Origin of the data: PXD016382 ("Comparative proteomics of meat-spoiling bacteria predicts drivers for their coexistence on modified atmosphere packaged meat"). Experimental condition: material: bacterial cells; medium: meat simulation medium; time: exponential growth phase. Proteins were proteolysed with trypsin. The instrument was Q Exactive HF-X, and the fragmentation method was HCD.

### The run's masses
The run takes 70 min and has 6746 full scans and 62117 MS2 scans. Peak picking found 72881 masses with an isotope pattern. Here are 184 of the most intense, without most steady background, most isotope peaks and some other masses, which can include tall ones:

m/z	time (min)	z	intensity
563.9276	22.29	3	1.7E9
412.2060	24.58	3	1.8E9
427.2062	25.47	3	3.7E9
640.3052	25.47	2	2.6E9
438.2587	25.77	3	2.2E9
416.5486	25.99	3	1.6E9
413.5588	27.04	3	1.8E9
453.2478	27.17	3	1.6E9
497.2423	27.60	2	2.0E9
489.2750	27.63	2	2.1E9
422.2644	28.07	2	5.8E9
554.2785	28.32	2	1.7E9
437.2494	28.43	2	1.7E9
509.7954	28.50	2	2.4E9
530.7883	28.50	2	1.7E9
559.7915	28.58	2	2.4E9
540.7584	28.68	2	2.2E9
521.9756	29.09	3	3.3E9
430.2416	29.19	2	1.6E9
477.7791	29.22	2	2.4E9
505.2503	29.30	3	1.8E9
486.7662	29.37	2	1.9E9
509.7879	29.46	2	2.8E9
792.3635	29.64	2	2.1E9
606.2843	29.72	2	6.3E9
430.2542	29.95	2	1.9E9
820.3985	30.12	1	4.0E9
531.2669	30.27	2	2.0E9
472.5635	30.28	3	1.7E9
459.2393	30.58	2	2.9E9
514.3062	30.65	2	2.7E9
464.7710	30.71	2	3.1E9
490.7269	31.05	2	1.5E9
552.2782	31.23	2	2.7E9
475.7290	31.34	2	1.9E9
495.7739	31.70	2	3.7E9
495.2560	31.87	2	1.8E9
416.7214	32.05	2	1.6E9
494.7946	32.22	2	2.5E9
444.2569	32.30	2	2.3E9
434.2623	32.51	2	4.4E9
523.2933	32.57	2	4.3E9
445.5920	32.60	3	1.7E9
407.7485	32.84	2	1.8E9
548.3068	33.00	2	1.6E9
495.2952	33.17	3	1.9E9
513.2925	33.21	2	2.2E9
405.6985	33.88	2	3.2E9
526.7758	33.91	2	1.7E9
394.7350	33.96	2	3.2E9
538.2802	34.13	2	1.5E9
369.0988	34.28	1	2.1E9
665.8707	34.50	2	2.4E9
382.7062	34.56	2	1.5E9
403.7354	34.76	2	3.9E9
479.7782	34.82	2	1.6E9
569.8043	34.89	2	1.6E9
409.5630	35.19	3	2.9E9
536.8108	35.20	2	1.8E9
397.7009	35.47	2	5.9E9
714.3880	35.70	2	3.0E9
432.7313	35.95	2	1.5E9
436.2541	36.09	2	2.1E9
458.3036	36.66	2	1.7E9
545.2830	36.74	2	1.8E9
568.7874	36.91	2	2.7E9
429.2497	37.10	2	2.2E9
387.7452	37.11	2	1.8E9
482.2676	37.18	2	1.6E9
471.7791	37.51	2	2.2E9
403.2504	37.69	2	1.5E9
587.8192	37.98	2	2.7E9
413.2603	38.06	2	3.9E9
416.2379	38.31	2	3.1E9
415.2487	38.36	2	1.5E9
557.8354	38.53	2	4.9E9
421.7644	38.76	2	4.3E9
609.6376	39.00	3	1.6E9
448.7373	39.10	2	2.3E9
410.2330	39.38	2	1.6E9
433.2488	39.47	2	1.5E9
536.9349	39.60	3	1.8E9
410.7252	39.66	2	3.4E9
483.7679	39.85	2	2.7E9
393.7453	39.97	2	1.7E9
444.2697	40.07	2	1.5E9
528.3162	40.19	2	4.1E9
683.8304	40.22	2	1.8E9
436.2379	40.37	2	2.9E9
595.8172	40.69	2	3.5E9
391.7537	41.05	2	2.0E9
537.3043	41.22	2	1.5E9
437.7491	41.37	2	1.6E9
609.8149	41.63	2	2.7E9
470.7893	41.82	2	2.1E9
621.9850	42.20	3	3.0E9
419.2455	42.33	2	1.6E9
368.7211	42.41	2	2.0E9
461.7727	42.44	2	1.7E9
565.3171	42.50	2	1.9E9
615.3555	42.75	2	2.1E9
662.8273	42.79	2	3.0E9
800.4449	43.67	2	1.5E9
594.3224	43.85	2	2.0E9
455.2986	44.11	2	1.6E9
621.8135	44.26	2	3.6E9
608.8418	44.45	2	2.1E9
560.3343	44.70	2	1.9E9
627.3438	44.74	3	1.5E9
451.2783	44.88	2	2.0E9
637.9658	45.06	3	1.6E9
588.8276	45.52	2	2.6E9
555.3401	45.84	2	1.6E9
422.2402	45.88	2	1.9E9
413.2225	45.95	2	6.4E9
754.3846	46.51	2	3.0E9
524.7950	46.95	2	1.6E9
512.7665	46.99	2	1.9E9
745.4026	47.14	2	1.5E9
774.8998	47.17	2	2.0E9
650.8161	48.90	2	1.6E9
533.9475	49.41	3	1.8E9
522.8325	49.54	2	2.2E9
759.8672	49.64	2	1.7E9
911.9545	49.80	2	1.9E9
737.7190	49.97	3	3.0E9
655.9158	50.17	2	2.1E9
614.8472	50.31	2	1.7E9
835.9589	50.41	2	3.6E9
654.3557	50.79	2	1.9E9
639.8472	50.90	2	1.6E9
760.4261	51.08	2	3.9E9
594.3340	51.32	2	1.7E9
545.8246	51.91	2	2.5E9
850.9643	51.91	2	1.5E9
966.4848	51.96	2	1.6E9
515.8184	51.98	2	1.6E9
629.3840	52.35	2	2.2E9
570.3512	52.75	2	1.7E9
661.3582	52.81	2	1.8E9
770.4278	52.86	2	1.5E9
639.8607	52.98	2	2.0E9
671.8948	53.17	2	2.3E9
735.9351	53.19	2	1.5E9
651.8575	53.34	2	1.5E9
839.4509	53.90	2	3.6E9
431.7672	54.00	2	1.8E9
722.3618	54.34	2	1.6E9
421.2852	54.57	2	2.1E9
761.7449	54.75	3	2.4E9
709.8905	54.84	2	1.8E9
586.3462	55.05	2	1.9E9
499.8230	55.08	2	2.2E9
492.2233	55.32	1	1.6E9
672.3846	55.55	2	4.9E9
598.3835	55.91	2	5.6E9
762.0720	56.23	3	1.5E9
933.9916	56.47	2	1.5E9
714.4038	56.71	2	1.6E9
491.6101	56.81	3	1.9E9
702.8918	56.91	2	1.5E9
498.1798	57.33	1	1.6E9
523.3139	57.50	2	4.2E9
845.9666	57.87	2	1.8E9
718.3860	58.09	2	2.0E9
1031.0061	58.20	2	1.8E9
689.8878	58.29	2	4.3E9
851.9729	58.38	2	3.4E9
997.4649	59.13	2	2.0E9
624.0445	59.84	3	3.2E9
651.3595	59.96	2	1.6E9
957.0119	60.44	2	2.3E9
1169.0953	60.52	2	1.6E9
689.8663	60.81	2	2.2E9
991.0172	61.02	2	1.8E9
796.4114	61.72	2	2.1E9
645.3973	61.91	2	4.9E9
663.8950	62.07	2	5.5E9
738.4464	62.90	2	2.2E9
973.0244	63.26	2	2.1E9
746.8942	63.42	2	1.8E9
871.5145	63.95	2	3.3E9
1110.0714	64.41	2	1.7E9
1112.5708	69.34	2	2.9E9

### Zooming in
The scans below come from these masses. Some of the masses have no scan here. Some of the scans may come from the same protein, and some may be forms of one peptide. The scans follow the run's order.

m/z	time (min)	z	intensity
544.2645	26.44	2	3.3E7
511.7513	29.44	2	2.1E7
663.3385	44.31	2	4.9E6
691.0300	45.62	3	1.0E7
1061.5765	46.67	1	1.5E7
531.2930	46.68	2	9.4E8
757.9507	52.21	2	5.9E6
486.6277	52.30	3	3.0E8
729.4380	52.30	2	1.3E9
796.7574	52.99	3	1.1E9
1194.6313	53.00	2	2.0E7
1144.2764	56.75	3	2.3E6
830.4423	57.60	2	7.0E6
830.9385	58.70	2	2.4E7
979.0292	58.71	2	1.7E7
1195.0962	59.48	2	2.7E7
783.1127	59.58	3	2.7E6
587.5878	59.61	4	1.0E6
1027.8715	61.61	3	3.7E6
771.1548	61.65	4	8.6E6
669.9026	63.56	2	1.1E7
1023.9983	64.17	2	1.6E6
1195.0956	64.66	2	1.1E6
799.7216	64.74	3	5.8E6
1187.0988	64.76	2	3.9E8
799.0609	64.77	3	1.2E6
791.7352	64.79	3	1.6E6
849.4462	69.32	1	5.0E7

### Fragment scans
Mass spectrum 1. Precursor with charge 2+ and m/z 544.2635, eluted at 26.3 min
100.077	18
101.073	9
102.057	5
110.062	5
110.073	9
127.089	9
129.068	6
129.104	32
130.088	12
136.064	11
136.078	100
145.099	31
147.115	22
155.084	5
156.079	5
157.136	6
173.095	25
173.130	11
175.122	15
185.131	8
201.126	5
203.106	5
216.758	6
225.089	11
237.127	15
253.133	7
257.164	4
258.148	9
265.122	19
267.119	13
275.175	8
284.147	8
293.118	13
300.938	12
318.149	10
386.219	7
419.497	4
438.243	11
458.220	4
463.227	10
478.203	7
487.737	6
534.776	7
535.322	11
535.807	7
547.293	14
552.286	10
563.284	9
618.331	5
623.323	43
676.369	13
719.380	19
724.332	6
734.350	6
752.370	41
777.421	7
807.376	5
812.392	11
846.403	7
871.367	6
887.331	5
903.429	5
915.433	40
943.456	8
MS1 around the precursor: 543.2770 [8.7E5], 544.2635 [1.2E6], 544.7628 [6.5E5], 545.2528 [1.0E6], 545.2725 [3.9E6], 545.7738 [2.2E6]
Sequences that fit:
1. ATYEANYQK	very high, 99%
Protein: DNA translocase stage III sporulation protein (CKN69_08355, A0A7Z8CYU1)
Peaks accounted for: Q immonium (101.07), E immonium (102.06), y1-H2O (129.10), y1-NH3 (130.09), Y immonium (136.08), a2 (145.10), y1 (147.12), b2-H2O (155.08), b2 (173.10), internal TY-CO (237.13), y2-H2O (257.16), y2-NH3 (258.15), internal TY (265.12), y2 (275.18), internal YE (293.12), b3-H2O (318.15), y3 (438.24), y7^2+ (458.22), internal YEAN (478.20), y4 (552.29), y5 (623.32), y6 (752.37), y7 (915.43)

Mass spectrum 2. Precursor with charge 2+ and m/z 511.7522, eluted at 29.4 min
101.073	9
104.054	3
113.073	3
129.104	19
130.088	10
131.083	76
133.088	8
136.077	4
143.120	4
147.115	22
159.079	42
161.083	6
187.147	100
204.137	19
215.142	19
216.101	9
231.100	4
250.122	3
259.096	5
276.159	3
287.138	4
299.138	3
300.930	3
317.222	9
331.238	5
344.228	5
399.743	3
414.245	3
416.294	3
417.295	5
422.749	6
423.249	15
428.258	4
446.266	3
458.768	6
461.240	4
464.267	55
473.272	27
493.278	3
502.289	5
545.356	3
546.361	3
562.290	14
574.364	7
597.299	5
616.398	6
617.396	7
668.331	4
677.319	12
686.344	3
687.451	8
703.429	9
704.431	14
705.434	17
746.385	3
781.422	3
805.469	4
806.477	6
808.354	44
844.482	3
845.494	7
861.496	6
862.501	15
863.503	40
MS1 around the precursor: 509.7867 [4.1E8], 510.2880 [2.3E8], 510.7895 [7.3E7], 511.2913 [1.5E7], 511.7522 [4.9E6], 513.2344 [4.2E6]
Sequences that fit:
1. TIMDTGGAEK	very high, 99%
Protein: DNA translocase stage III sporulation protein (CKN69_08355, A0A7Z8CYU1)
Peaks accounted for: M immonium (104.05), y1-H2O (129.10), y1-NH3 (130.09), y1 (147.12), a2 (187.15), b2 (215.14), internal TGG (216.10), y2 (276.16), internal TGGA (287.14), y5 (461.24), y6 (562.29), y7 (677.32), y8 (808.35)

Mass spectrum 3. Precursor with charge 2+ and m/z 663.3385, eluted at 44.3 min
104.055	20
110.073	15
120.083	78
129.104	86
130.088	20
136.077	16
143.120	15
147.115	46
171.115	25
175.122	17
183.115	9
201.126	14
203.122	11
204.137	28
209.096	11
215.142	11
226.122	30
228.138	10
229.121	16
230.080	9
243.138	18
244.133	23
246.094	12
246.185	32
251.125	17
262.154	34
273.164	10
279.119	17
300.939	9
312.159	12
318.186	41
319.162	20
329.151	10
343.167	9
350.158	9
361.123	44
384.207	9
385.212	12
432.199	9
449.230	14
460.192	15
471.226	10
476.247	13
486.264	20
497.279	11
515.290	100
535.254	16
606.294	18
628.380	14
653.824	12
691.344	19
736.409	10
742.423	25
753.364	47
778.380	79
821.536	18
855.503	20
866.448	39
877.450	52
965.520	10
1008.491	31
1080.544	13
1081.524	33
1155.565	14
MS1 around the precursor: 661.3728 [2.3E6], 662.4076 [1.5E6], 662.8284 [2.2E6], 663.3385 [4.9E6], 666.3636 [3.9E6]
Sequences that fit:
1. VAFMVSSQVDSR	very high, 99%
Protein: DNA translocase stage III sporulation protein (CKN69_08355, A0A7Z8CYU1)
Peaks accounted for: M immonium (104.06), F immonium (120.08), a2 (143.12), b2 (171.12), y1 (175.12), y2 (262.15), b3 (318.19), internal QVD (343.17), internal AFM (350.16), b4 (449.23), y6 (691.34), y7 (778.38), y8 (877.45), y9 (1008.49), y10 (1155.57)
Probably co-isolated: MNDVIFAGSESR, 2+, precursor 663.32. Ions: b2 (246.09), b3 (361.12), b4 (460.19), y5 (535.25), y6 (606.29), y7 (753.36), y8 (866.45), y9 (965.52), y10 (1080.54)

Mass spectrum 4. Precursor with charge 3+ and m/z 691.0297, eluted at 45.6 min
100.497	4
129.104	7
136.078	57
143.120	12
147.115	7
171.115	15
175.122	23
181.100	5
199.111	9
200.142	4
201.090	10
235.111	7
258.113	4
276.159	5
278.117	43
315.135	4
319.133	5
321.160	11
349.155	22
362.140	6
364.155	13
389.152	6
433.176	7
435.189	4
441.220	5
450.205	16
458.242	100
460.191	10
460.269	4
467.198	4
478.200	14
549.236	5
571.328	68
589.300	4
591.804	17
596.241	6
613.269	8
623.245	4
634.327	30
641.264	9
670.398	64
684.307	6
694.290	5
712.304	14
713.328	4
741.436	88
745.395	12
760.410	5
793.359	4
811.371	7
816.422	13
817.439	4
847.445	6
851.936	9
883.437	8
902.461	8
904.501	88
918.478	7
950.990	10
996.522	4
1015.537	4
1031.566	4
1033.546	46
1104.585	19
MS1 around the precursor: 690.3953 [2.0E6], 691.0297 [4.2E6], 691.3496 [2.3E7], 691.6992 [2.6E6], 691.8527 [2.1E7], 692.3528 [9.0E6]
Sequences that fit:
1. VAPTAGQEASQLASHYAIEK	high, 90%
Protein: Pyruvate dehydrogenase E1 component subunit alpha (pdhA, A0A2R8A0V9)
Peaks accounted for: y1-H2O (129.10), Y immonium (136.08), a2 (143.12), y1 (147.12), b2 (171.12), y2 (276.16), y18^3+ (634.33), y6 (760.41), y15^2+ (816.42), y7 (847.45), y16^2+ (851.94), y17^2+ (902.46), y8 (918.48), y18^2+ (950.99), y9 (1031.57)

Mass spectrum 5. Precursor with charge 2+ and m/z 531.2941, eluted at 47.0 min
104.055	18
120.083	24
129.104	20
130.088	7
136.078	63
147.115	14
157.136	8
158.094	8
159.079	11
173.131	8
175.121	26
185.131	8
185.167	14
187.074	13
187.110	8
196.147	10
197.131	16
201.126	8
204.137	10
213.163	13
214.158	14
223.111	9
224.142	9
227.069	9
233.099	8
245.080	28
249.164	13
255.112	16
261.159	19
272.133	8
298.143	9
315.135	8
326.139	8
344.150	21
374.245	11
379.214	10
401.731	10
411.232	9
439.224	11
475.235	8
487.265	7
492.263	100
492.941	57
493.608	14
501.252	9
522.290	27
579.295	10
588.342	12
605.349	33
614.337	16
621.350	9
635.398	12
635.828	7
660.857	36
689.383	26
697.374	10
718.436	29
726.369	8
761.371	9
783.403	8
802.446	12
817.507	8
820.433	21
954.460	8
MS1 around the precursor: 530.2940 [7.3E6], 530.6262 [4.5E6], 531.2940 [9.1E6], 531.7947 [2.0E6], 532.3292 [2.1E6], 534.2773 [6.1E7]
Sequences that fit:
1. EDVLLPGYR	very high, 99%
Protein: Pyruvate dehydrogenase E1 component subunit alpha (pdhA, A0A2R8A0V9)
Peaks accounted for: Y immonium (136.08), y1-NH3 (158.09), y1 (175.12), b2-H2O (227.07), b2 (245.08), b3-H2O (326.14), b3 (344.15), b4-H2O (439.22), y4-NH3 (475.24), y4 (492.26), precursor-H2O^2+ (522.29), y5 (605.35), y6 (718.44), y7 (817.51)

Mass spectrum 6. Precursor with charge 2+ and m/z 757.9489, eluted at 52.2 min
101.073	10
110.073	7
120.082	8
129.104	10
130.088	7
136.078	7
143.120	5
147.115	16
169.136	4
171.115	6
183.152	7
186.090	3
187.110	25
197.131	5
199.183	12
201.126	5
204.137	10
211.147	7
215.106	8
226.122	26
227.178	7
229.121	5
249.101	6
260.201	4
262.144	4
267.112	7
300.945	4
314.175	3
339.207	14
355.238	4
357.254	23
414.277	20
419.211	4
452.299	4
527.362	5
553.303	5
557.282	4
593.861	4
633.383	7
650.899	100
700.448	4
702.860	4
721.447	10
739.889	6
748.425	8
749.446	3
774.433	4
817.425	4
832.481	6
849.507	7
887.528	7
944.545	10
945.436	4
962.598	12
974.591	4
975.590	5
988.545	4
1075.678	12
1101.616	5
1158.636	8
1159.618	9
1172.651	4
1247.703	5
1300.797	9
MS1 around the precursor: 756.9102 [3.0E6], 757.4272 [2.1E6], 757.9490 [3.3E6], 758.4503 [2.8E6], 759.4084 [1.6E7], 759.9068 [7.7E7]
Sequences that fit:
1. DVPQLIQH(+57.02)GLPLK	moderate, 65%
2. DVPQLIQH(+57.02)LGPLK	very low, 5%
3. something else	very low, 30%
Protein: Pyruvate dehydrogenase E1 component subunit alpha (pdhA, A0A2R8A0V9), if the peptide is right
Fragments explained for the leading candidate: Q immonium (101.07), H immonium (110.07), y1-H2O (129.10), y1-NH3 (130.09), internal GL-CO (143.12), y1 (147.12), internal VP-CO (169.14), internal GL (171.12), internal LP-CO (183.15), a2 (187.11), internal VP (197.13), internal LI-CO (199.18), internal LP (211.15), b2 (215.11), internal PQ (226.12), internal LI (227.18), y2 (260.20), internal PQL (339.21), internal QLI (355.24), y3 (357.25), y5 (527.36), b5 (553.30), y10-NH3^2+ (593.86), y11^2+ (650.90), y6 (721.45), internal PQLIQH(+57.02) (774.43), y7-NH3 (832.48), y7 (849.51), y8 (962.60), y9 (1075.68), b10 (1158.64), y11 (1300.80)

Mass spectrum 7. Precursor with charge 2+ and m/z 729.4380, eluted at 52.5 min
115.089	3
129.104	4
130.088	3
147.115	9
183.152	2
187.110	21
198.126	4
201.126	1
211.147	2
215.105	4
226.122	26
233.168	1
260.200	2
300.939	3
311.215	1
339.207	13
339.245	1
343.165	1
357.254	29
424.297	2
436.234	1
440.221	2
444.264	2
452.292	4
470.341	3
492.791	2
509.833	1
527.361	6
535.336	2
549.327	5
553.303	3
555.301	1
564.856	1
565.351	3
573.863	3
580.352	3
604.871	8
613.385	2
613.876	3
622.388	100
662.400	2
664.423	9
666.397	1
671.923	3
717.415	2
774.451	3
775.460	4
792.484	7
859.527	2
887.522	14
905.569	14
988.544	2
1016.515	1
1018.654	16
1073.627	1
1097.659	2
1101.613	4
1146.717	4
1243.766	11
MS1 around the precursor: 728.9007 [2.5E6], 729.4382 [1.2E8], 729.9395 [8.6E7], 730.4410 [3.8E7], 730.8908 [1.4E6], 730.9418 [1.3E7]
Sequences that fit:
1. DVPQLIQHGLPLK	very high, 99%
Protein: Pyruvate dehydrogenase E1 component subunit alpha (pdhA, A0A2R8A0V9)
Peaks accounted for: y1-H2O (129.10), y1-NH3 (130.09), y1 (147.12), internal LP-CO (183.15), a2 (187.11), internal PQ-CO (198.13), internal LP (211.15), b2 (215.11), internal PQ (226.12), y2 (260.20), internal PQL (339.21), y3-H2O (339.25), y3 (357.25), internal IQHG (436.23), b4 (440.22), internal PQLI (452.29), y4 (470.34), y9^2+ (509.83), y5 (527.36), b5 (553.30), y10-NH3^2+ (565.35), y10^2+ (573.86), internal PQLIQ (580.35), y11-NH3^2+ (613.88), y11^2+ (622.39), y6 (664.42), b6 (666.40), y12^2+ (671.92), internal PQLIQH (717.42), y7-NH3 (775.46), y7 (792.48), y8 (905.57), y9 (1018.65), a10 (1073.63), b10 (1101.61), y10 (1146.72), y11 (1243.77)

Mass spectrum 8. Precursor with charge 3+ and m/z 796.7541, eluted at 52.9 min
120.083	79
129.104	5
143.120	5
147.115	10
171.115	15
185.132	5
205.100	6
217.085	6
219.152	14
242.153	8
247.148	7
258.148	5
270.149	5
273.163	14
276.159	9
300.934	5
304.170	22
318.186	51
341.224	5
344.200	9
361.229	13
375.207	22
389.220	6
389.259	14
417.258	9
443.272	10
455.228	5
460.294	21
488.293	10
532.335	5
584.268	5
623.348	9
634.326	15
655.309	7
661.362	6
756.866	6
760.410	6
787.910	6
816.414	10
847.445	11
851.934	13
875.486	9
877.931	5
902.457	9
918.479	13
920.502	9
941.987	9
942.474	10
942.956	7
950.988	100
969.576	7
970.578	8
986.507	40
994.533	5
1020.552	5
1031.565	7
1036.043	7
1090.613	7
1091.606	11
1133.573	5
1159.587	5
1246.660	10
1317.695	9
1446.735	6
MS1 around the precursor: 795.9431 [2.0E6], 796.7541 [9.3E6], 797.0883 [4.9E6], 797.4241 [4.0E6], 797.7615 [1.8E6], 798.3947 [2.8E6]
Against scan 4, this peptide measures about 317.17 Da heavier. The peaks in common include that scan's y6, y7, y8, y9, y15^2+, y16^2+, y17^2+ and y18^2+. Shifted by that mass: scan 4's b2 to 488.29 (b5 here).
Sequences that fit:
1. LGFVAPTAGQEASQLASHYAIEK	very high, 99%
Protein: Pyruvate dehydrogenase E1 component subunit alpha (pdhA, A0A2R8A0V9)
Peaks accounted for: F immonium (120.08), y1-H2O (129.10), a2 (143.12), y1 (147.12), b2 (171.12), internal LA (185.13), internal GF (205.10), internal FV-CO (219.15), internal QL (242.15), internal FV (247.15), y2-H2O (258.15), internal APT (270.15), y2 (276.16), internal GFV (304.17), b3 (318.19), internal GFVA (375.21), a4 (389.26), b4 (417.26), internal PTAGQ (455.23), b5 (488.29), y5 (623.35), y6 (760.41), y14^2+ (787.91), y15^2+ (816.41), y7 (847.45), y16^2+ (851.93), y17^2+ (902.46), y8 (918.48), y18-H2O^2+ (941.99), y18-NH3^2+ (942.47), y18^2+ (950.99), y19^2+ (986.51), y9 (1031.57), y20^2+ (1036.04), y11 (1246.66), y12 (1317.70), y13 (1446.74)

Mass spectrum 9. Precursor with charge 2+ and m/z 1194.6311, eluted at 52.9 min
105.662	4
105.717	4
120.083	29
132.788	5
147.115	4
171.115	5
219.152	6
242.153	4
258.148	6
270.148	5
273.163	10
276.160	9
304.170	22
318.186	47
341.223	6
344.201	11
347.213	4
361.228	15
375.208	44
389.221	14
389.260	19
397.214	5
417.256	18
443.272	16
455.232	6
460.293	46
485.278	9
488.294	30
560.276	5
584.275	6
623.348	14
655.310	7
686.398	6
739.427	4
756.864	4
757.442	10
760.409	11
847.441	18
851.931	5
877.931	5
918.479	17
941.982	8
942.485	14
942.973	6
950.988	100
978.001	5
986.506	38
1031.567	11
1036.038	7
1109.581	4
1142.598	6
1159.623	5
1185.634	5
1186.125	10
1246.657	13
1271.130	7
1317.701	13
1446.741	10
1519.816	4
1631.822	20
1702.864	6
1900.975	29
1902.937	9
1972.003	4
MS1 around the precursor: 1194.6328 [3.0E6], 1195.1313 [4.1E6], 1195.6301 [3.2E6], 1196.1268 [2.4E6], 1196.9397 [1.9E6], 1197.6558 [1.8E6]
The same neutral mass as scan 8, at another charge and at about the same time. The peaks in common include that scan's y9, y11, y12, y13, y16^2+, y18^2+, y19^2+ and y20^2+.
Sequences that fit:
1. LGFVAPTAGQEASQLASHYAIEK	very high, 99%
Protein: Pyruvate dehydrogenase E1 component subunit alpha (pdhA, A0A2R8A0V9)
Peaks accounted for: F immonium (120.08), y1 (147.12), b2 (171.12), internal QL (242.15), y2-H2O (258.15), internal APT (270.15), y2 (276.16), internal GFV (304.17), b3 (318.19), internal GFVA (375.21), a4 (389.26), b4 (417.26), internal PTAGQ (455.23), b5 (488.29), internal PTAGQE (584.28), y5 (623.35), b7 (686.40), b8-H2O (739.43), b8 (757.44), y6 (760.41), y7 (847.44), y16^2+ (851.93), y8 (918.48), y18-H2O^2+ (941.98), y18-H2O^2+ iso1 (942.49), y18^2+ (950.99), y19-NH3^2+ (978.00), y19^2+ (986.51), y9 (1031.57), y20^2+ (1036.04), y21^2+ (1109.58), b12 (1142.60), y10 (1159.62), precursor-H2O^2+ (1185.63), precursor-NH3^2+ (1186.13), y11 (1246.66), y12 (1317.70), y13 (1446.74), y15 (1631.82), y16 (1702.86), y18 (1900.98), y19 (1972.00)

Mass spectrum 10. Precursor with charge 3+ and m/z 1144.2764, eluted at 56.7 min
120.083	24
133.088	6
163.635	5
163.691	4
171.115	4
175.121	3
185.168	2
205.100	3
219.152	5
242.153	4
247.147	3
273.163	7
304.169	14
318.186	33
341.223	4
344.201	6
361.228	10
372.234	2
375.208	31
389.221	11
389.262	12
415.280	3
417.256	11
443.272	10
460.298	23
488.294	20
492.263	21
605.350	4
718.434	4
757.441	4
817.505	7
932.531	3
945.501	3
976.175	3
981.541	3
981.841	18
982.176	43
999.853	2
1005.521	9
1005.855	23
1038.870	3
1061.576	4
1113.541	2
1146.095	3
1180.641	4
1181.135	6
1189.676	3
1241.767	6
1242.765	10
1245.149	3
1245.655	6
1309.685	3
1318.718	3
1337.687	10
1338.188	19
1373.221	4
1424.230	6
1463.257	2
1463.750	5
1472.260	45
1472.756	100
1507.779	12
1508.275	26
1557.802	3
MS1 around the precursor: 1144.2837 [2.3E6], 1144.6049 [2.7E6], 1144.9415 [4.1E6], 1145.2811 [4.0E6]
Relative to scan 9, the neutral mass is about 1042.56 Da heavier. Recurring here: scan 9's b2, b3, b4, b5 and b8. Shifted by that mass, divided by the ion's charge: that scan's y1 to 1189.68 (y10 here), y2 to 1318.72 (y11 here), y16^2+ to 1373.22 (y25^2+ here), y18^2+ to 1472.26 (y27^2+ here), y19^2+ to 1507.78 (y28^2+ here).
Sequences that fit:
1. LGFVAPTAGQEASQLASHYAIEKEDVLLPGYR	very high, 99%
Protein: Pyruvate dehydrogenase E1 component subunit alpha (pdhA, A0A2R8A0V9)
Peaks accounted for: F immonium (120.08), b2 (171.12), y1 (175.12), internal GFV (304.17), b3 (318.19), internal GFVA (375.21), a4 (389.26), b4 (417.26), a5 (460.30), b5 (488.29), y4 (492.26), y5 (605.35), y6 (718.43), b8 (757.44), y7 (817.51), y8 (932.53), y16^2+ (945.50), y9 (1061.58), y21^2+ (1180.64), y21^2+ iso1 (1181.14), y10 (1189.68), y22^2+ (1245.15), y22^2+ iso1 (1245.66), y11 (1318.72), y24^2+ (1337.69), y24^2+ iso1 (1338.19), y25^2+ (1373.22), y27-H2O^2+ (1463.26), y27-NH3^2+ (1463.75), y27^2+ (1472.26), y27^2+ iso1 (1472.76), y28^2+ (1507.78), y28^2+ iso1 (1508.28)

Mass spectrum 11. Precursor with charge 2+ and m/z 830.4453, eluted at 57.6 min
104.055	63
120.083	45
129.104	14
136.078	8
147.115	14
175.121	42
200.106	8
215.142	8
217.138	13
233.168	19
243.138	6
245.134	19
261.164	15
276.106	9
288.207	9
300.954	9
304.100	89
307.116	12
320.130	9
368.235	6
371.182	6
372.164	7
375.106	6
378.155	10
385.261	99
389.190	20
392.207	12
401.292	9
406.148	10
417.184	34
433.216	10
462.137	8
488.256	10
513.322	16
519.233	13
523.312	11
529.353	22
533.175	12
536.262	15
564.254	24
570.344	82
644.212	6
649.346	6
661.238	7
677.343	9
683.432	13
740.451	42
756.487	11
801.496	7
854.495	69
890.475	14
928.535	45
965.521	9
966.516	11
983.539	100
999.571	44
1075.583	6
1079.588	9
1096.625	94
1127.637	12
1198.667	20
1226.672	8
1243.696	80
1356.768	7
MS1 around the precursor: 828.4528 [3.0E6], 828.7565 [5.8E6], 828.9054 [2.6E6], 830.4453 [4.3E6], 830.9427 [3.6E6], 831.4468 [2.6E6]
Sequences that fit:
1. GDMLFLENGIGQPIR	very high, 99%
Protein: DNA translocase stage III sporulation protein (CKN69_08355, A0A7Z8CYU1)
Peaks accounted for: M immonium (104.06), F immonium (120.08), y1 (175.12), internal LE-CO (215.14), internal ML-CO (217.14), internal LF-CO (233.17), internal LE (243.14), internal ML (245.13), internal LF (261.16), a3 (276.11), y2 (288.21), b3 (304.10), y3-NH3 (368.24), y3 (385.26), a4 (389.19), internal MLF (392.21), b4 (417.18), y4 (513.32), a5 (536.26), b5 (564.25), y5 (570.34), a6 (649.35), b6 (677.34), y6 (683.43), y7 (740.45), y8 (854.50), y9-H2O (965.52), y9-NH3 (966.52), y9 (983.54), y10 (1096.63), y11-NH3 (1226.67), y11 (1243.70)

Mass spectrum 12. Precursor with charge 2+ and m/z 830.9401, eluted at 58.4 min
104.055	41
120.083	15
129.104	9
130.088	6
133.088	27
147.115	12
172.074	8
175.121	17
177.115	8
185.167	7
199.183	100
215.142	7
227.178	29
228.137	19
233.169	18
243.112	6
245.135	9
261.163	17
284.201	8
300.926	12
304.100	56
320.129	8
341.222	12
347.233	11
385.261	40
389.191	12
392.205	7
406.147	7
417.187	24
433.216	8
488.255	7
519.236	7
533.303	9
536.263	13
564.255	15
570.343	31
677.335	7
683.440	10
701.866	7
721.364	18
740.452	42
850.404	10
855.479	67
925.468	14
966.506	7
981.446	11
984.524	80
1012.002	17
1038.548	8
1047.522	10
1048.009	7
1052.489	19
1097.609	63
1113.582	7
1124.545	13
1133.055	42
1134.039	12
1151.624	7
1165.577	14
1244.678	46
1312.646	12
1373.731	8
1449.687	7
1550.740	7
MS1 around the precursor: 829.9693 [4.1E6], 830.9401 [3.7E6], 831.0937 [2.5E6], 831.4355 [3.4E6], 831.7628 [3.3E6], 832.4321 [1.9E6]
Relative to scan 11, the neutral mass is about 0.99 Da heavier. Recurring here: scan 11's b3, b4, b5, b6, y1, y3, y5 and y7. Shifted by that mass: that scan's y8 to 855.48, y9 to 984.52, y10 to 1097.61, y11 to 1244.68.
Sequences that fit:
1. GDMLFLEN(+0.98)GIGQPIR	high, 90%
Protein: DNA translocase stage III sporulation protein (CKN69_08355, A0A7Z8CYU1)
Peaks accounted for: M immonium (104.06), F immonium (120.08), y1 (175.12), internal GIG (228.14), internal LF-CO (233.17), internal ML (245.14), internal LF (261.16), b3 (304.10), y3 (385.26), a4 (389.19), internal MLF (392.21), b4 (417.19), a5 (536.26), b5 (564.26), y5 (570.34), b6 (677.34), y7 (740.45), y8 (855.48), y9-H2O (966.51), y9 (984.52), y10 (1097.61), y11 (1244.68)

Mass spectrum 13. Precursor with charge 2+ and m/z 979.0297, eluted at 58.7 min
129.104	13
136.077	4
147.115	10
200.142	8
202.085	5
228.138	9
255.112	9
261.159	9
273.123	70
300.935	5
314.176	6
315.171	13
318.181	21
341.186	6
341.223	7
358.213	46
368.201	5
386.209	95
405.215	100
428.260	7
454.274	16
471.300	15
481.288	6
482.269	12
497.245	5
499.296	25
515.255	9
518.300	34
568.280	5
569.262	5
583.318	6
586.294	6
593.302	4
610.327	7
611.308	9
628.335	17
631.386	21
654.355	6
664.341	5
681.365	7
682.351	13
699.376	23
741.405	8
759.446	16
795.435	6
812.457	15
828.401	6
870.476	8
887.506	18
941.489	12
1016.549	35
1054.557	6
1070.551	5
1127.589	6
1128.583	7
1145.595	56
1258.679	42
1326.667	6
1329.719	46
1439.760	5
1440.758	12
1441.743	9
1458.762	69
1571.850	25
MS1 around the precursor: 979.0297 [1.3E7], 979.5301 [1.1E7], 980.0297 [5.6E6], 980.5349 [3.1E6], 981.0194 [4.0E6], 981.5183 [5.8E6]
Sequences that fit:
1. ASNLIEALEEQQLISGNK	very high, 99%
Protein: DNA translocase stage III sporulation protein (CKN69_08355, A0A7Z8CYU1)
Peaks accounted for: y1-H2O (129.10), y1 (147.12), internal NL-CO (200.14), internal SN (202.09), internal NL (228.14), b3-H2O (255.11), y2 (261.16), b3 (273.12), internal IEA (314.18), internal SNL (315.17), y3 (318.18), internal NLI (341.22), a4 (358.21), b4-H2O (368.20), b4 (386.21), y4 (405.22), a5 (471.30), b5-H2O (481.29), b5-NH3 (482.27), b5 (499.30), y5 (518.30), b6-H2O (610.33), b6-NH3 (611.31), b6 (628.34), y6 (631.39), b7-H2O (681.37), b7-NH3 (682.35), b7 (699.38), y7 (759.45), b8-NH3 (795.44), b8 (812.46), y8-NH3 (870.48), y8 (887.51), y9 (1016.55), b10 (1070.55), y10-H2O (1127.59), y10 (1145.60), y11 (1258.68), b12 (1326.67), y12 (1329.72), b13 (1439.76), y13-H2O (1440.76), y13-NH3 (1441.74), y13 (1458.76), y14 (1571.85)

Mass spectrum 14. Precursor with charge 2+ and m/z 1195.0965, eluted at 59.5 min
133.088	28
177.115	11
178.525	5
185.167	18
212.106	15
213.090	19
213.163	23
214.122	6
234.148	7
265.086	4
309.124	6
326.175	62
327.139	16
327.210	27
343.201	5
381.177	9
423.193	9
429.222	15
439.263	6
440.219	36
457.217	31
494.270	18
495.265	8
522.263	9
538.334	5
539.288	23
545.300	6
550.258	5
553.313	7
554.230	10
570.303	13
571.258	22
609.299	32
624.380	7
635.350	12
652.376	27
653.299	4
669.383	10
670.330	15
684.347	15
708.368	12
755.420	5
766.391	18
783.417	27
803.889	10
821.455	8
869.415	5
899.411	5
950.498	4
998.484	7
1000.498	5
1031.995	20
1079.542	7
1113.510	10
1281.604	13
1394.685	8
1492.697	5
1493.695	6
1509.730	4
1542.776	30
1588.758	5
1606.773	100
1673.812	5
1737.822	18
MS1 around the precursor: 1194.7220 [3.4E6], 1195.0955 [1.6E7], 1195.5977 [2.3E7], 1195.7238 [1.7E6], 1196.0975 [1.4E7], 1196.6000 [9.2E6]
Sequences that fit:
1. IVNPDLMPDLSDEELVDLM(+15.99)SK	very high, 99%
Protein: Pyruvate dehydrogenase E1 component subunit alpha (pdhA, A0A2R8A0V9)
Peaks accounted for: a2 (185.17), internal NP (212.11), internal PD (213.09), b2 (213.16), internal VN (214.12), y2 (234.15), internal PDL (326.18), b3 (327.21), internal NPDL (440.22), internal PDLM (457.22), y4 (494.27), b5-NH3 (522.26), b5 (539.29), y5-CH4SO (545.30), y5 (609.30), a6 (624.38), b6-NH3 (635.35), b6 (652.38), y6 (708.37), a7 (755.42), b7-NH3 (766.39), b7 (783.42), y14^2+ (803.89), y7 (821.46), y15^2+ (869.42), y8 (950.50), y18^2+ (1032.00), y9 (1079.54), y11 (1281.60), y12 (1394.69), y13-NH3 (1492.70), y13-NH3 iso1 (1493.70), y13 (1509.73), y14-CH4SO (1542.78), y14-H2O (1588.76), y14 (1606.77), y15-CH4SO (1673.81), y15 (1737.82)

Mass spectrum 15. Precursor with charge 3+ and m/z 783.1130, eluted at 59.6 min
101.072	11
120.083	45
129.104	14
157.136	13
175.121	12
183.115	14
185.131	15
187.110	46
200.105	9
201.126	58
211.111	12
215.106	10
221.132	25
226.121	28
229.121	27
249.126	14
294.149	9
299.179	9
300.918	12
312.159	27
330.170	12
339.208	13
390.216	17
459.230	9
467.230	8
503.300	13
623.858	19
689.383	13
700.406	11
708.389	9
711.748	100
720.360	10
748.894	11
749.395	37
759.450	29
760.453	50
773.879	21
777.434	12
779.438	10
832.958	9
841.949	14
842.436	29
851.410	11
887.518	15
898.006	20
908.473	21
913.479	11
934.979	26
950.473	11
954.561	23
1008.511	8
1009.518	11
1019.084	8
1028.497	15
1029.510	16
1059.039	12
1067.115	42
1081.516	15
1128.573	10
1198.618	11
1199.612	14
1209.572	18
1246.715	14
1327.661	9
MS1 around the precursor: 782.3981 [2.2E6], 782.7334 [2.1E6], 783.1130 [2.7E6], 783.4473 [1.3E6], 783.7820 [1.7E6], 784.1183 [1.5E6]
Compared with scan 7, the neutral mass is about 889.46 Da heavier. The peaks in common include that scan's b2. Shifted by that mass, divided by the ion's charge: scan 7's y3 to 1246.72 (y10 here), y9^2+ to 954.56 (y16^2+ here), y11^2+ to 1067.12 (y18^2+ here).
Sequences that fit:
1. DVPQLIQHGLPLKEAFLWSR	very high, 99%
Protein: Pyruvate dehydrogenase E1 component subunit alpha (pdhA, A0A2R8A0V9)
Peaks accounted for: Q immonium (101.07), F immonium (120.08), y1 (175.12), a2 (187.11), b2 (215.11), b3-H2O (294.15), b3 (312.16), internal PQL (339.21), y6^2+ (390.22), y10^2+ (623.86), y12-NH3^2+ (700.41), y5 (708.39), y18^3+ (711.75), y13^2+ (777.43), y6 (779.44), y14-NH3^2+ (832.96), y15^2+ (898.01), y7 (908.47), y16^2+ (954.56), y18^2+ (1067.12), y10 (1246.72)
Probably co-isolated: EVTFGQWGLQAVDSHWITNR, 3+, precursor 782.06. Ions: b2 (229.12), b3 (330.17), y4 (503.30), y5 (689.38), y7 (913.48), y8 (1028.50), y10 (1198.62)

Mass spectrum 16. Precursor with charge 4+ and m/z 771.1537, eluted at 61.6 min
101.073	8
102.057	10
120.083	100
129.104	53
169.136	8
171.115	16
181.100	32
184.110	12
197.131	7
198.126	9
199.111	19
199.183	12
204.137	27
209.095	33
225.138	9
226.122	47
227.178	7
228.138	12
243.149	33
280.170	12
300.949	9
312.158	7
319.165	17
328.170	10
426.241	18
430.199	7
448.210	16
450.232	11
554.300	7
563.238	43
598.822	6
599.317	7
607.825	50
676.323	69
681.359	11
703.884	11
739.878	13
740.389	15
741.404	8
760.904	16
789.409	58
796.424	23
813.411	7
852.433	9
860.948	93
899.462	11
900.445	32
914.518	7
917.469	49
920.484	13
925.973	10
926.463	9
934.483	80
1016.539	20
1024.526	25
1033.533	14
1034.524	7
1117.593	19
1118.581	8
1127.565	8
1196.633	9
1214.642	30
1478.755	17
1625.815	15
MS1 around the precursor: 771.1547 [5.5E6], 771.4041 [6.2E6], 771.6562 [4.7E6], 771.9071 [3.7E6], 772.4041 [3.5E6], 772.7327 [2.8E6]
Sequences that fit:
1. NKPVDFDALLHGVNAEFPTVQILDEDGK	very high, 99%
Protein: Pyruvate dehydrogenase E1 component subunit alpha (pdhA, A0A2R8A0V9)
Peaks accounted for: Q immonium (101.07), E immonium (102.06), F immonium (120.08), y1-H2O (129.10), internal PV-CO (169.14), internal PT-CO (171.12), internal PT-H2O (181.10), internal PV (197.13), internal PT (199.11), internal LL-CO (199.18), y2 (204.14), b2-H2O (225.14), b2-NH3 (226.12), internal LL (227.18), internal VQ (228.14), b2 (243.15), internal PVD (312.16), y3 (319.17), internal PTVQ (426.24), y4-H2O (430.20), y4 (448.21), y8-H2O^2+ (450.23), b5 (554.30), y5 (563.24), y11-H2O^2+ (598.82), y11-NH3^2+ (599.32), y11^2+ (607.83), y6 (676.32), y12^2+ (681.36), b13^2+ (703.88), b14^2+ (760.90), y7 (789.41), b15^2+ (796.42), b16-NH3^2+ (852.43), b16^2+ (860.95), y8-H2O (899.46), y8-NH3 (900.45), y8 (917.47), b17-NH3^2+ (925.97), b17^2+ (934.48), y9 (1016.54), b19-H2O^2+ (1024.53), b19^2+ (1033.53), y10 (1117.59), y11-H2O (1196.63), y11 (1214.64)

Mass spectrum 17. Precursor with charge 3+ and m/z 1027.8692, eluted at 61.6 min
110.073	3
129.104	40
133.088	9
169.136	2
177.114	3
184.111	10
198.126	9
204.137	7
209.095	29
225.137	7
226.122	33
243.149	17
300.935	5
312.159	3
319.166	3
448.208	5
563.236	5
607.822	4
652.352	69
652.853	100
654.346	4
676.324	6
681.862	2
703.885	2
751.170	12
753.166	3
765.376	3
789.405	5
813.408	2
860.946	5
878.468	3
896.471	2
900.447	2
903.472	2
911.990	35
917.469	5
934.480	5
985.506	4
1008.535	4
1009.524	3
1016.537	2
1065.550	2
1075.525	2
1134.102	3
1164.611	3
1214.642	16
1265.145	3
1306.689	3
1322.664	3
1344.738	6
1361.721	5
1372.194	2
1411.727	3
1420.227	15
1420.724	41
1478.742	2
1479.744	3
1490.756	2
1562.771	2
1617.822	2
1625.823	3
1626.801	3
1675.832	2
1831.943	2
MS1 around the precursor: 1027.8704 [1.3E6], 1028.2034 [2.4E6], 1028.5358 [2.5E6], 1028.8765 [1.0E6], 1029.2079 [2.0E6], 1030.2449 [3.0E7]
The same neutral mass as scan 16, at another charge and at about the same time. Recurring here: scan 16's y4, y5, y6, y7, y8, y9, y11 and y11^2+.
Sequences that fit:
1. NKPVDFDALLHGVNAEFPTVQILDEDGK	very high, 99%
Protein: Pyruvate dehydrogenase E1 component subunit alpha (pdhA, A0A2R8A0V9)
Peaks accounted for: H immonium (110.07), y1-H2O (129.10), y2 (204.14), b2-H2O (225.14), b2-NH3 (226.12), b2 (243.15), internal PVD (312.16), y3 (319.17), y4 (448.21), y5 (563.24), y11^2+ (607.82), b12^2+ (654.35), y6 (676.32), b13^2+ (703.89), y7 (789.41), b16^2+ (860.95), y8-NH3 (900.45), y8 (917.47), b17^2+ (934.48), y9 (1016.54), y11 (1214.64), y12 (1361.72), y26-NH3^2+ (1411.73), y26^2+ (1420.23), y26^2+ iso1 (1420.72), y13 (1490.76), y15 (1675.83), y17 (1831.94)

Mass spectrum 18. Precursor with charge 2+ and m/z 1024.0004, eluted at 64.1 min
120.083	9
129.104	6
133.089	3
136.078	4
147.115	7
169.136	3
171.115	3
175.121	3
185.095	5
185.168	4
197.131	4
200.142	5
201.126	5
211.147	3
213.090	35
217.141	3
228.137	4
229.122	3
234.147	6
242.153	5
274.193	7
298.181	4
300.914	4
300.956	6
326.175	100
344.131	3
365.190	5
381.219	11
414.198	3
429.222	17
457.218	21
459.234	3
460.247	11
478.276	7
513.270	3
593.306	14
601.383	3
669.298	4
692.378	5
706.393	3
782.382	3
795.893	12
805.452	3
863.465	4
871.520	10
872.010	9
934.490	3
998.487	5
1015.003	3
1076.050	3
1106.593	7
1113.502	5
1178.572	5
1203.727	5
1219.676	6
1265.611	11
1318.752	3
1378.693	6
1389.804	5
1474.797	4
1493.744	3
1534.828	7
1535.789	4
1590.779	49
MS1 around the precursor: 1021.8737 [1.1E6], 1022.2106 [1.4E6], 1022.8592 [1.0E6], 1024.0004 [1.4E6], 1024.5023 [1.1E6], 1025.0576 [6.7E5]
Sequences that fit:
1. PDLMPDLSDEELVDLMSK	very high, 99%
Protein: Pyruvate dehydrogenase E1 component subunit alpha (pdhA, A0A2R8A0V9)
Peaks accounted for: y1-H2O (129.10), y1 (147.12), a2 (185.10), internal LS (201.13), b2 (213.09), internal DL (229.12), y2 (234.15), a3 (298.18), b3 (326.18), internal MPD (344.13), y3 (365.19), a4 (429.22), b4 (457.22), internal VDLM (459.23), y4 (478.28), y5 (593.31), b6 (669.30), y6 (692.38), b7 (782.38), y14^2+ (795.89), y7 (805.45), precursor-H2O^2+ (1015.00), b10 (1113.50), y10 (1178.57), y11 (1265.61), y12 (1378.69), y14 (1590.78)

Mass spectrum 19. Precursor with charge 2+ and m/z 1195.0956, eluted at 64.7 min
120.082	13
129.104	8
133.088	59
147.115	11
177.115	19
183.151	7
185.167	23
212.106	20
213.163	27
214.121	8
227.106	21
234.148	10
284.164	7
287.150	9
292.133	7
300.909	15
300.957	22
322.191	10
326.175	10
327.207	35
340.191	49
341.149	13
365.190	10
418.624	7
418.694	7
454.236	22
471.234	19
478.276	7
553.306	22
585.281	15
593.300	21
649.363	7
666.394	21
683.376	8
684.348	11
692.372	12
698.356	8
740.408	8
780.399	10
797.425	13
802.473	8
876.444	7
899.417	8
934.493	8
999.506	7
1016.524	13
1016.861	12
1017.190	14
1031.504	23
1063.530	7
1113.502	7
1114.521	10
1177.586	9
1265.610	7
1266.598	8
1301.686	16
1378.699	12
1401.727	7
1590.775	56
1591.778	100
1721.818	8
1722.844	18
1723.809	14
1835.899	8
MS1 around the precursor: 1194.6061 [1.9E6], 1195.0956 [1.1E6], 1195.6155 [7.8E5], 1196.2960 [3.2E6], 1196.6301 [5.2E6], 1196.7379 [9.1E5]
The same precursor as scan 14, but 5 min later. A modification may sit on another residue here, which would move the fragments between the two sites. Recurring here: that scan's b2, b3 and y2.
Sequences that fit:
1. IVNPDLM(+15.99)PDLSDEELVDLMSK	very high, 99%
Protein: Pyruvate dehydrogenase E1 component subunit alpha (pdhA, A0A2R8A0V9)
Peaks accounted for: y1-H2O (129.10), y1 (147.12), a2 (185.17), b2 (213.16), y2 (234.15), internal PDL (326.18), b3 (327.21), y3 (365.19), y4 (478.28), y5 (593.30), y6 (692.37), y8 (934.49), y11 (1265.61), y12 (1378.70), y14 (1590.78), y14 iso1 (1591.78)

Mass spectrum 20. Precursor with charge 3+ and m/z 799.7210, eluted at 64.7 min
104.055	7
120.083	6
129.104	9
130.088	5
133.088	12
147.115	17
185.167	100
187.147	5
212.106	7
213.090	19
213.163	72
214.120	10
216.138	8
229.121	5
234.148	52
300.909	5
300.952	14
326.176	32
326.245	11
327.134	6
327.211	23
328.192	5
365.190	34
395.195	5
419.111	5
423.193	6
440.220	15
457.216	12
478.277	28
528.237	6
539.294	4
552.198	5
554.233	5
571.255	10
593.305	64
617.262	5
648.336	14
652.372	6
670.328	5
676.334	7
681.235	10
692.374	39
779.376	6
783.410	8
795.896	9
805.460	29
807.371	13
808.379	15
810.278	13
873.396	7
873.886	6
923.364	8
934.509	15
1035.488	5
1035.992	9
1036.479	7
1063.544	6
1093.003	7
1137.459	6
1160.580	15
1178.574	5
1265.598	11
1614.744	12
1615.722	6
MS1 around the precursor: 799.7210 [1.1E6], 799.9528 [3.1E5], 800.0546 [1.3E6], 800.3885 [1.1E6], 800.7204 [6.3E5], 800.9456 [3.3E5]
Relative to scan 14, the neutral mass is about 7.96 Da heavier. Recurring here: that scan's b2, b3, b5, b6, b7 and y2. Shifted by that mass, divided by the ion's charge: that scan's y14 to 1614.74, y15^2+ to 873.40, y18^2+ to 1035.99.
Sequences that fit:
1. IVNPDLMPDLSDEELVDLMSK, carrying an aluminium ion in place of three protons (+23.958 Da) at an undetermined site	high, 90%
Protein: Pyruvate dehydrogenase E1 component subunit alpha (pdhA, A0A2R8A0V9)
Peaks accounted for: M immonium (104.06), y1-H2O (129.10), y1-NH3 (130.09), y1 (147.12), a2 (185.17), internal NP (212.11), internal PD (213.09), b2 (213.16), internal VN (214.12), y2-H2O (216.14), internal DL (229.12), y2 (234.15), internal PDL (326.18), internal NPD (327.13), b3 (327.21), internal LVD (328.19), y3 (365.19), internal NPDL (440.22), internal PDLM (457.22), y4 (478.28), b5 (539.29), internal PD(+23.96)LSD (552.20), y5 (593.31), b6 (652.37), internal PD(+23.96)LSDE (681.24), y6 (692.37), b7 (783.41), y7 (805.46), y15^2+ (873.40), y8 (934.51), y18^2+ (1035.99), y9 (1063.54), y19^2+ (1093.00), y10-H2O (1160.58), y10 (1178.57), y11 (1265.60), y14 (1614.74)

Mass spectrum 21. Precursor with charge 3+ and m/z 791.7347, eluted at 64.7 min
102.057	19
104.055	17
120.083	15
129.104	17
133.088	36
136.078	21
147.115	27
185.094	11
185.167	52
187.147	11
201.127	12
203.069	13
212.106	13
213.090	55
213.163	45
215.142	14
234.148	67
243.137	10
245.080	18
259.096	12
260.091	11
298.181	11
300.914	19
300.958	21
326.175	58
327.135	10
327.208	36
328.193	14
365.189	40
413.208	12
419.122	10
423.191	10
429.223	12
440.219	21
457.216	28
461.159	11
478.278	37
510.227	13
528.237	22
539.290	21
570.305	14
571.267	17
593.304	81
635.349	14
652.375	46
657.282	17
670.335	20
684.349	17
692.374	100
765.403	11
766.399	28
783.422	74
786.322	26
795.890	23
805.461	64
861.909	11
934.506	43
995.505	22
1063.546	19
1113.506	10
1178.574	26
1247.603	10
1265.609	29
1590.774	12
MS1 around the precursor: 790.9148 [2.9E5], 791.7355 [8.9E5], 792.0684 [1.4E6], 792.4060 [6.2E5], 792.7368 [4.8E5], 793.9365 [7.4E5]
Against scan 19, the neutral mass is about 15.99 Da lighter. The peaks in common include that scan's y2, y3, y4, y5, y6, y8, y11 and y14.
Sequences that fit:
1. IVNPDLMPDLSDEELVDLMSK	very high, 99%
Protein: Pyruvate dehydrogenase E1 component subunit alpha (pdhA, A0A2R8A0V9)
Peaks accounted for: E immonium (102.06), M immonium (104.06), y1-H2O (129.10), y1 (147.12), internal PD-CO (185.09), a2 (185.17), internal LS (201.13), internal SD (203.07), internal NP (212.11), internal PD (213.09), b2 (213.16), internal EL-CO (215.14), y2 (234.15), internal EL (243.14), internal DE (245.08), internal EE (259.10), internal PDL (326.18), internal NPD (327.14), b3 (327.21), internal LVD (328.19), y3 (365.19), internal PDLS (413.21), internal NPDL (440.22), internal PDLM (457.22), internal SDEE (461.16), y4 (478.28), internal PDLSD (528.24), b5 (539.29), y5 (593.30), b6-NH3 (635.35), b6 (652.38), internal PDLSDE (657.28), y6 (692.37), b7-H2O (765.40), b7-NH3 (766.40), b7 (783.42), y14^2+ (795.89), y7 (805.46), y8 (934.51), b9 (995.51), y9 (1063.55), y10 (1178.57), y11-H2O (1247.60), y11 (1265.61), y14 (1590.77)

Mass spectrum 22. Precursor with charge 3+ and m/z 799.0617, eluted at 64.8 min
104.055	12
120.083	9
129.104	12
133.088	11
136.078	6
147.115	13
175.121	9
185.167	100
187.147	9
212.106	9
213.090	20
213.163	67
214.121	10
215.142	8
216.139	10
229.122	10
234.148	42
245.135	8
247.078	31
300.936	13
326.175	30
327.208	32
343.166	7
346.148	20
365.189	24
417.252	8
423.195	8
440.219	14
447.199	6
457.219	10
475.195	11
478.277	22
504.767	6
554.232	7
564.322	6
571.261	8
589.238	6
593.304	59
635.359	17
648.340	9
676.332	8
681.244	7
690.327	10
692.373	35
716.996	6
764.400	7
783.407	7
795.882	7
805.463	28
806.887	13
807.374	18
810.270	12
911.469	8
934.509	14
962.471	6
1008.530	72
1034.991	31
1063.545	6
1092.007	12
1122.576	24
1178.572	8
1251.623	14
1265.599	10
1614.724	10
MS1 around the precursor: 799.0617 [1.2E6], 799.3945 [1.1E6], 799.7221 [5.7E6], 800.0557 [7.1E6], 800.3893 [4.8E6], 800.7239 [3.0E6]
Relative to scan 21, this peptide measures about 21.98 Da heavier. Recurring here: that scan's y4, y5, y6, y7, y8, y9, y10 and y11. Shifted by that mass, divided by the ion's charge: scan 21's y14^2+ to 806.89.
Sequences that fit:
1. IVNPDLMPDLSDEELVDLMSK, carrying a sodium ion in place of a proton (+21.982 Da) at an undetermined site	high, 90%
Protein: Pyruvate dehydrogenase E1 component subunit alpha (pdhA, A0A2R8A0V9)
Peaks accounted for: M immonium (104.06), y1-H2O (129.10), y1 (147.12), a2 (185.17), internal NP (212.11), internal PD (213.09), b2 (213.16), internal VN (214.12), y2-H2O (216.14), internal DL (229.12), y2 (234.15), internal LM (245.14), internal PDL (326.18), b3 (327.21), y3 (365.19), internal NPDL (440.22), internal DLMS (447.20), internal PDLM (457.22), y4 (478.28), y5 (593.30), b6-NH3 (635.36), y18^3+ (690.33), y6 (692.37), b7 (783.41), y7 (805.46), y14^2+ (806.89), y8 (934.51), y18^2+ (1034.99), y9 (1063.55), y19^2+ (1092.01), y10 (1178.57), y11 (1265.60)

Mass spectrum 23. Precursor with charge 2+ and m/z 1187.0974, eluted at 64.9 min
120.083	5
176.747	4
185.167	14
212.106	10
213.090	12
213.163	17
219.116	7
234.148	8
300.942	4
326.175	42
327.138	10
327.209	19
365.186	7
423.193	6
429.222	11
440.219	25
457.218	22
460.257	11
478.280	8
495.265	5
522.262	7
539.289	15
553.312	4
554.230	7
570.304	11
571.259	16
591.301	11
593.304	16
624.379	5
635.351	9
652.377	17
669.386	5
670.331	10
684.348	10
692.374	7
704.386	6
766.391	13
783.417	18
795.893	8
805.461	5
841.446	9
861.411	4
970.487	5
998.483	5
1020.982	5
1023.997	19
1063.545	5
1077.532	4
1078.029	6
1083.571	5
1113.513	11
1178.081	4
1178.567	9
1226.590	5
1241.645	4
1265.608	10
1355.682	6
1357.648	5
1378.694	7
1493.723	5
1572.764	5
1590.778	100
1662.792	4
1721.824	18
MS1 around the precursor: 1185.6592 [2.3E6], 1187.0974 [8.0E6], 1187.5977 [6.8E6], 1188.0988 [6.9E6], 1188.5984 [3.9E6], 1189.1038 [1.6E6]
Same neutral mass as scan 21, at another charge and at about the same time. Recurring here: scan 21's y5, y6, y7, y9, y10, y11, y14 and y14^2+.
Sequences that fit:
1. IVNPDLMPDLSDEELVDLMSK	very high, 99%
Protein: Pyruvate dehydrogenase E1 component subunit alpha (pdhA, A0A2R8A0V9)
Peaks accounted for: a2 (185.17), internal NP (212.11), internal PD (213.09), b2 (213.16), y2 (234.15), internal PDL (326.18), b3 (327.21), y3 (365.19), internal NPDL (440.22), internal PDLM (457.22), y4 (478.28), b5-NH3 (522.26), b5 (539.29), y5 (593.30), a6 (624.38), b6-NH3 (635.35), b6 (652.38), y6 (692.37), b7-NH3 (766.39), b7 (783.42), y14^2+ (795.89), y7 (805.46), y15^2+ (861.41), y18^2+ (1024.00), y9 (1063.55), y10 (1178.57), y11 (1265.61), y12 (1378.69), y13 (1493.72), y14-H2O (1572.76), y14 (1590.78), y15 (1721.82)

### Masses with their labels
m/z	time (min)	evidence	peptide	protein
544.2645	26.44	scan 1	ATYEANYQK	DNA translocase stage III sporulation protein (A0A7Z8CYU1)
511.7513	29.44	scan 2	TIMDTGGAEK	DNA translocase stage III sporulation protein (A0A7Z8CYU1)
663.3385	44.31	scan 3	VAFMVSSQVDSR	DNA translocase stage III sporulation protein (A0A7Z8CYU1)
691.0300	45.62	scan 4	VAPTAGQEASQLASHYAIEK	pdhA
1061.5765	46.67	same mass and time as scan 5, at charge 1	EDVLLPGYR	pdhA
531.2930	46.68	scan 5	EDVLLPGYR	pdhA
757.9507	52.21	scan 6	DVPQLIQH(+57.02)GLPLK (uncertain)	pdhA, if the peptide is right
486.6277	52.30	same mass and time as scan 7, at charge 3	DVPQLIQHGLPLK	pdhA
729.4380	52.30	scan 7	DVPQLIQHGLPLK	pdhA
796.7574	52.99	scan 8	LGFVAPTAGQEASQLASHYAIEK	pdhA
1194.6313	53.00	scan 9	LGFVAPTAGQEASQLASHYAIEK	pdhA
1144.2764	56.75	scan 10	LGFVAPTAGQEASQLASHYAIEKEDVLLPGYR	pdhA
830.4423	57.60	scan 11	GDMLFLENGIGQPIR	DNA translocase stage III sporulation protein (A0A7Z8CYU1)
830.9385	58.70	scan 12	GDMLFLEN(+0.98)GIGQPIR	DNA translocase stage III sporulation protein (A0A7Z8CYU1)
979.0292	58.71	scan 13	ASNLIEALEEQQLISGNK	DNA translocase stage III sporulation protein (A0A7Z8CYU1)
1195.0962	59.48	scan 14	IVNPDLMPDLSDEELVDLM(+15.99)SK	pdhA
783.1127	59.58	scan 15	DVPQLIQHGLPLKEAFLWSR	pdhA
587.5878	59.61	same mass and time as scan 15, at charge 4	DVPQLIQHGLPLKEAFLWSR	pdhA
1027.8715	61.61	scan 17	NKPVDFDALLHGVNAEFPTVQILDEDGK	pdhA
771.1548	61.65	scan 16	NKPVDFDALLHGVNAEFPTVQILDEDGK	pdhA
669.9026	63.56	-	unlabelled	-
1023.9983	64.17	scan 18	PDLMPDLSDEELVDLMSK	pdhA
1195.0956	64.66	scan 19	IVNPDLM(+15.99)PDLSDEELVDLMSK	pdhA
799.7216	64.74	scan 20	IVNPDLMPDLSDEELVDLMSK plus an aluminium ion in place of three protons (+23.958 Da), site not determined	pdhA
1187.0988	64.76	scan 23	IVNPDLMPDLSDEELVDLMSK	pdhA
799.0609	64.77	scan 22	IVNPDLMPDLSDEELVDLMSK, carrying a sodium ion in place of a proton (+21.982 Da) at an undetermined site	pdhA
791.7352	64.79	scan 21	IVNPDLMPDLSDEELVDLMSK	pdhA
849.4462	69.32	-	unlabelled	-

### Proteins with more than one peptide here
- Scans 1, 2, 3, 11, 12 and 13: 5 peptides of DNA translocase stage III sporulation protein (CKN69_08355, A0A7Z8CYU1). These scans cover residues 749-770, 775-789, 864-881 and 893-901 of its 903 residues.
- Scans 4, 5, 7, 8, 9, 10, 14, 15, 16, 17, 18, 19, 20, 21, 22 and 23: 9 peptides of Pyruvate dehydrogenase E1 component subunit alpha (pdhA, A0A2R8A0V9). These scans cover residues 6-54 and 74-125 of its 370 residues. Scan 6 may belong here too.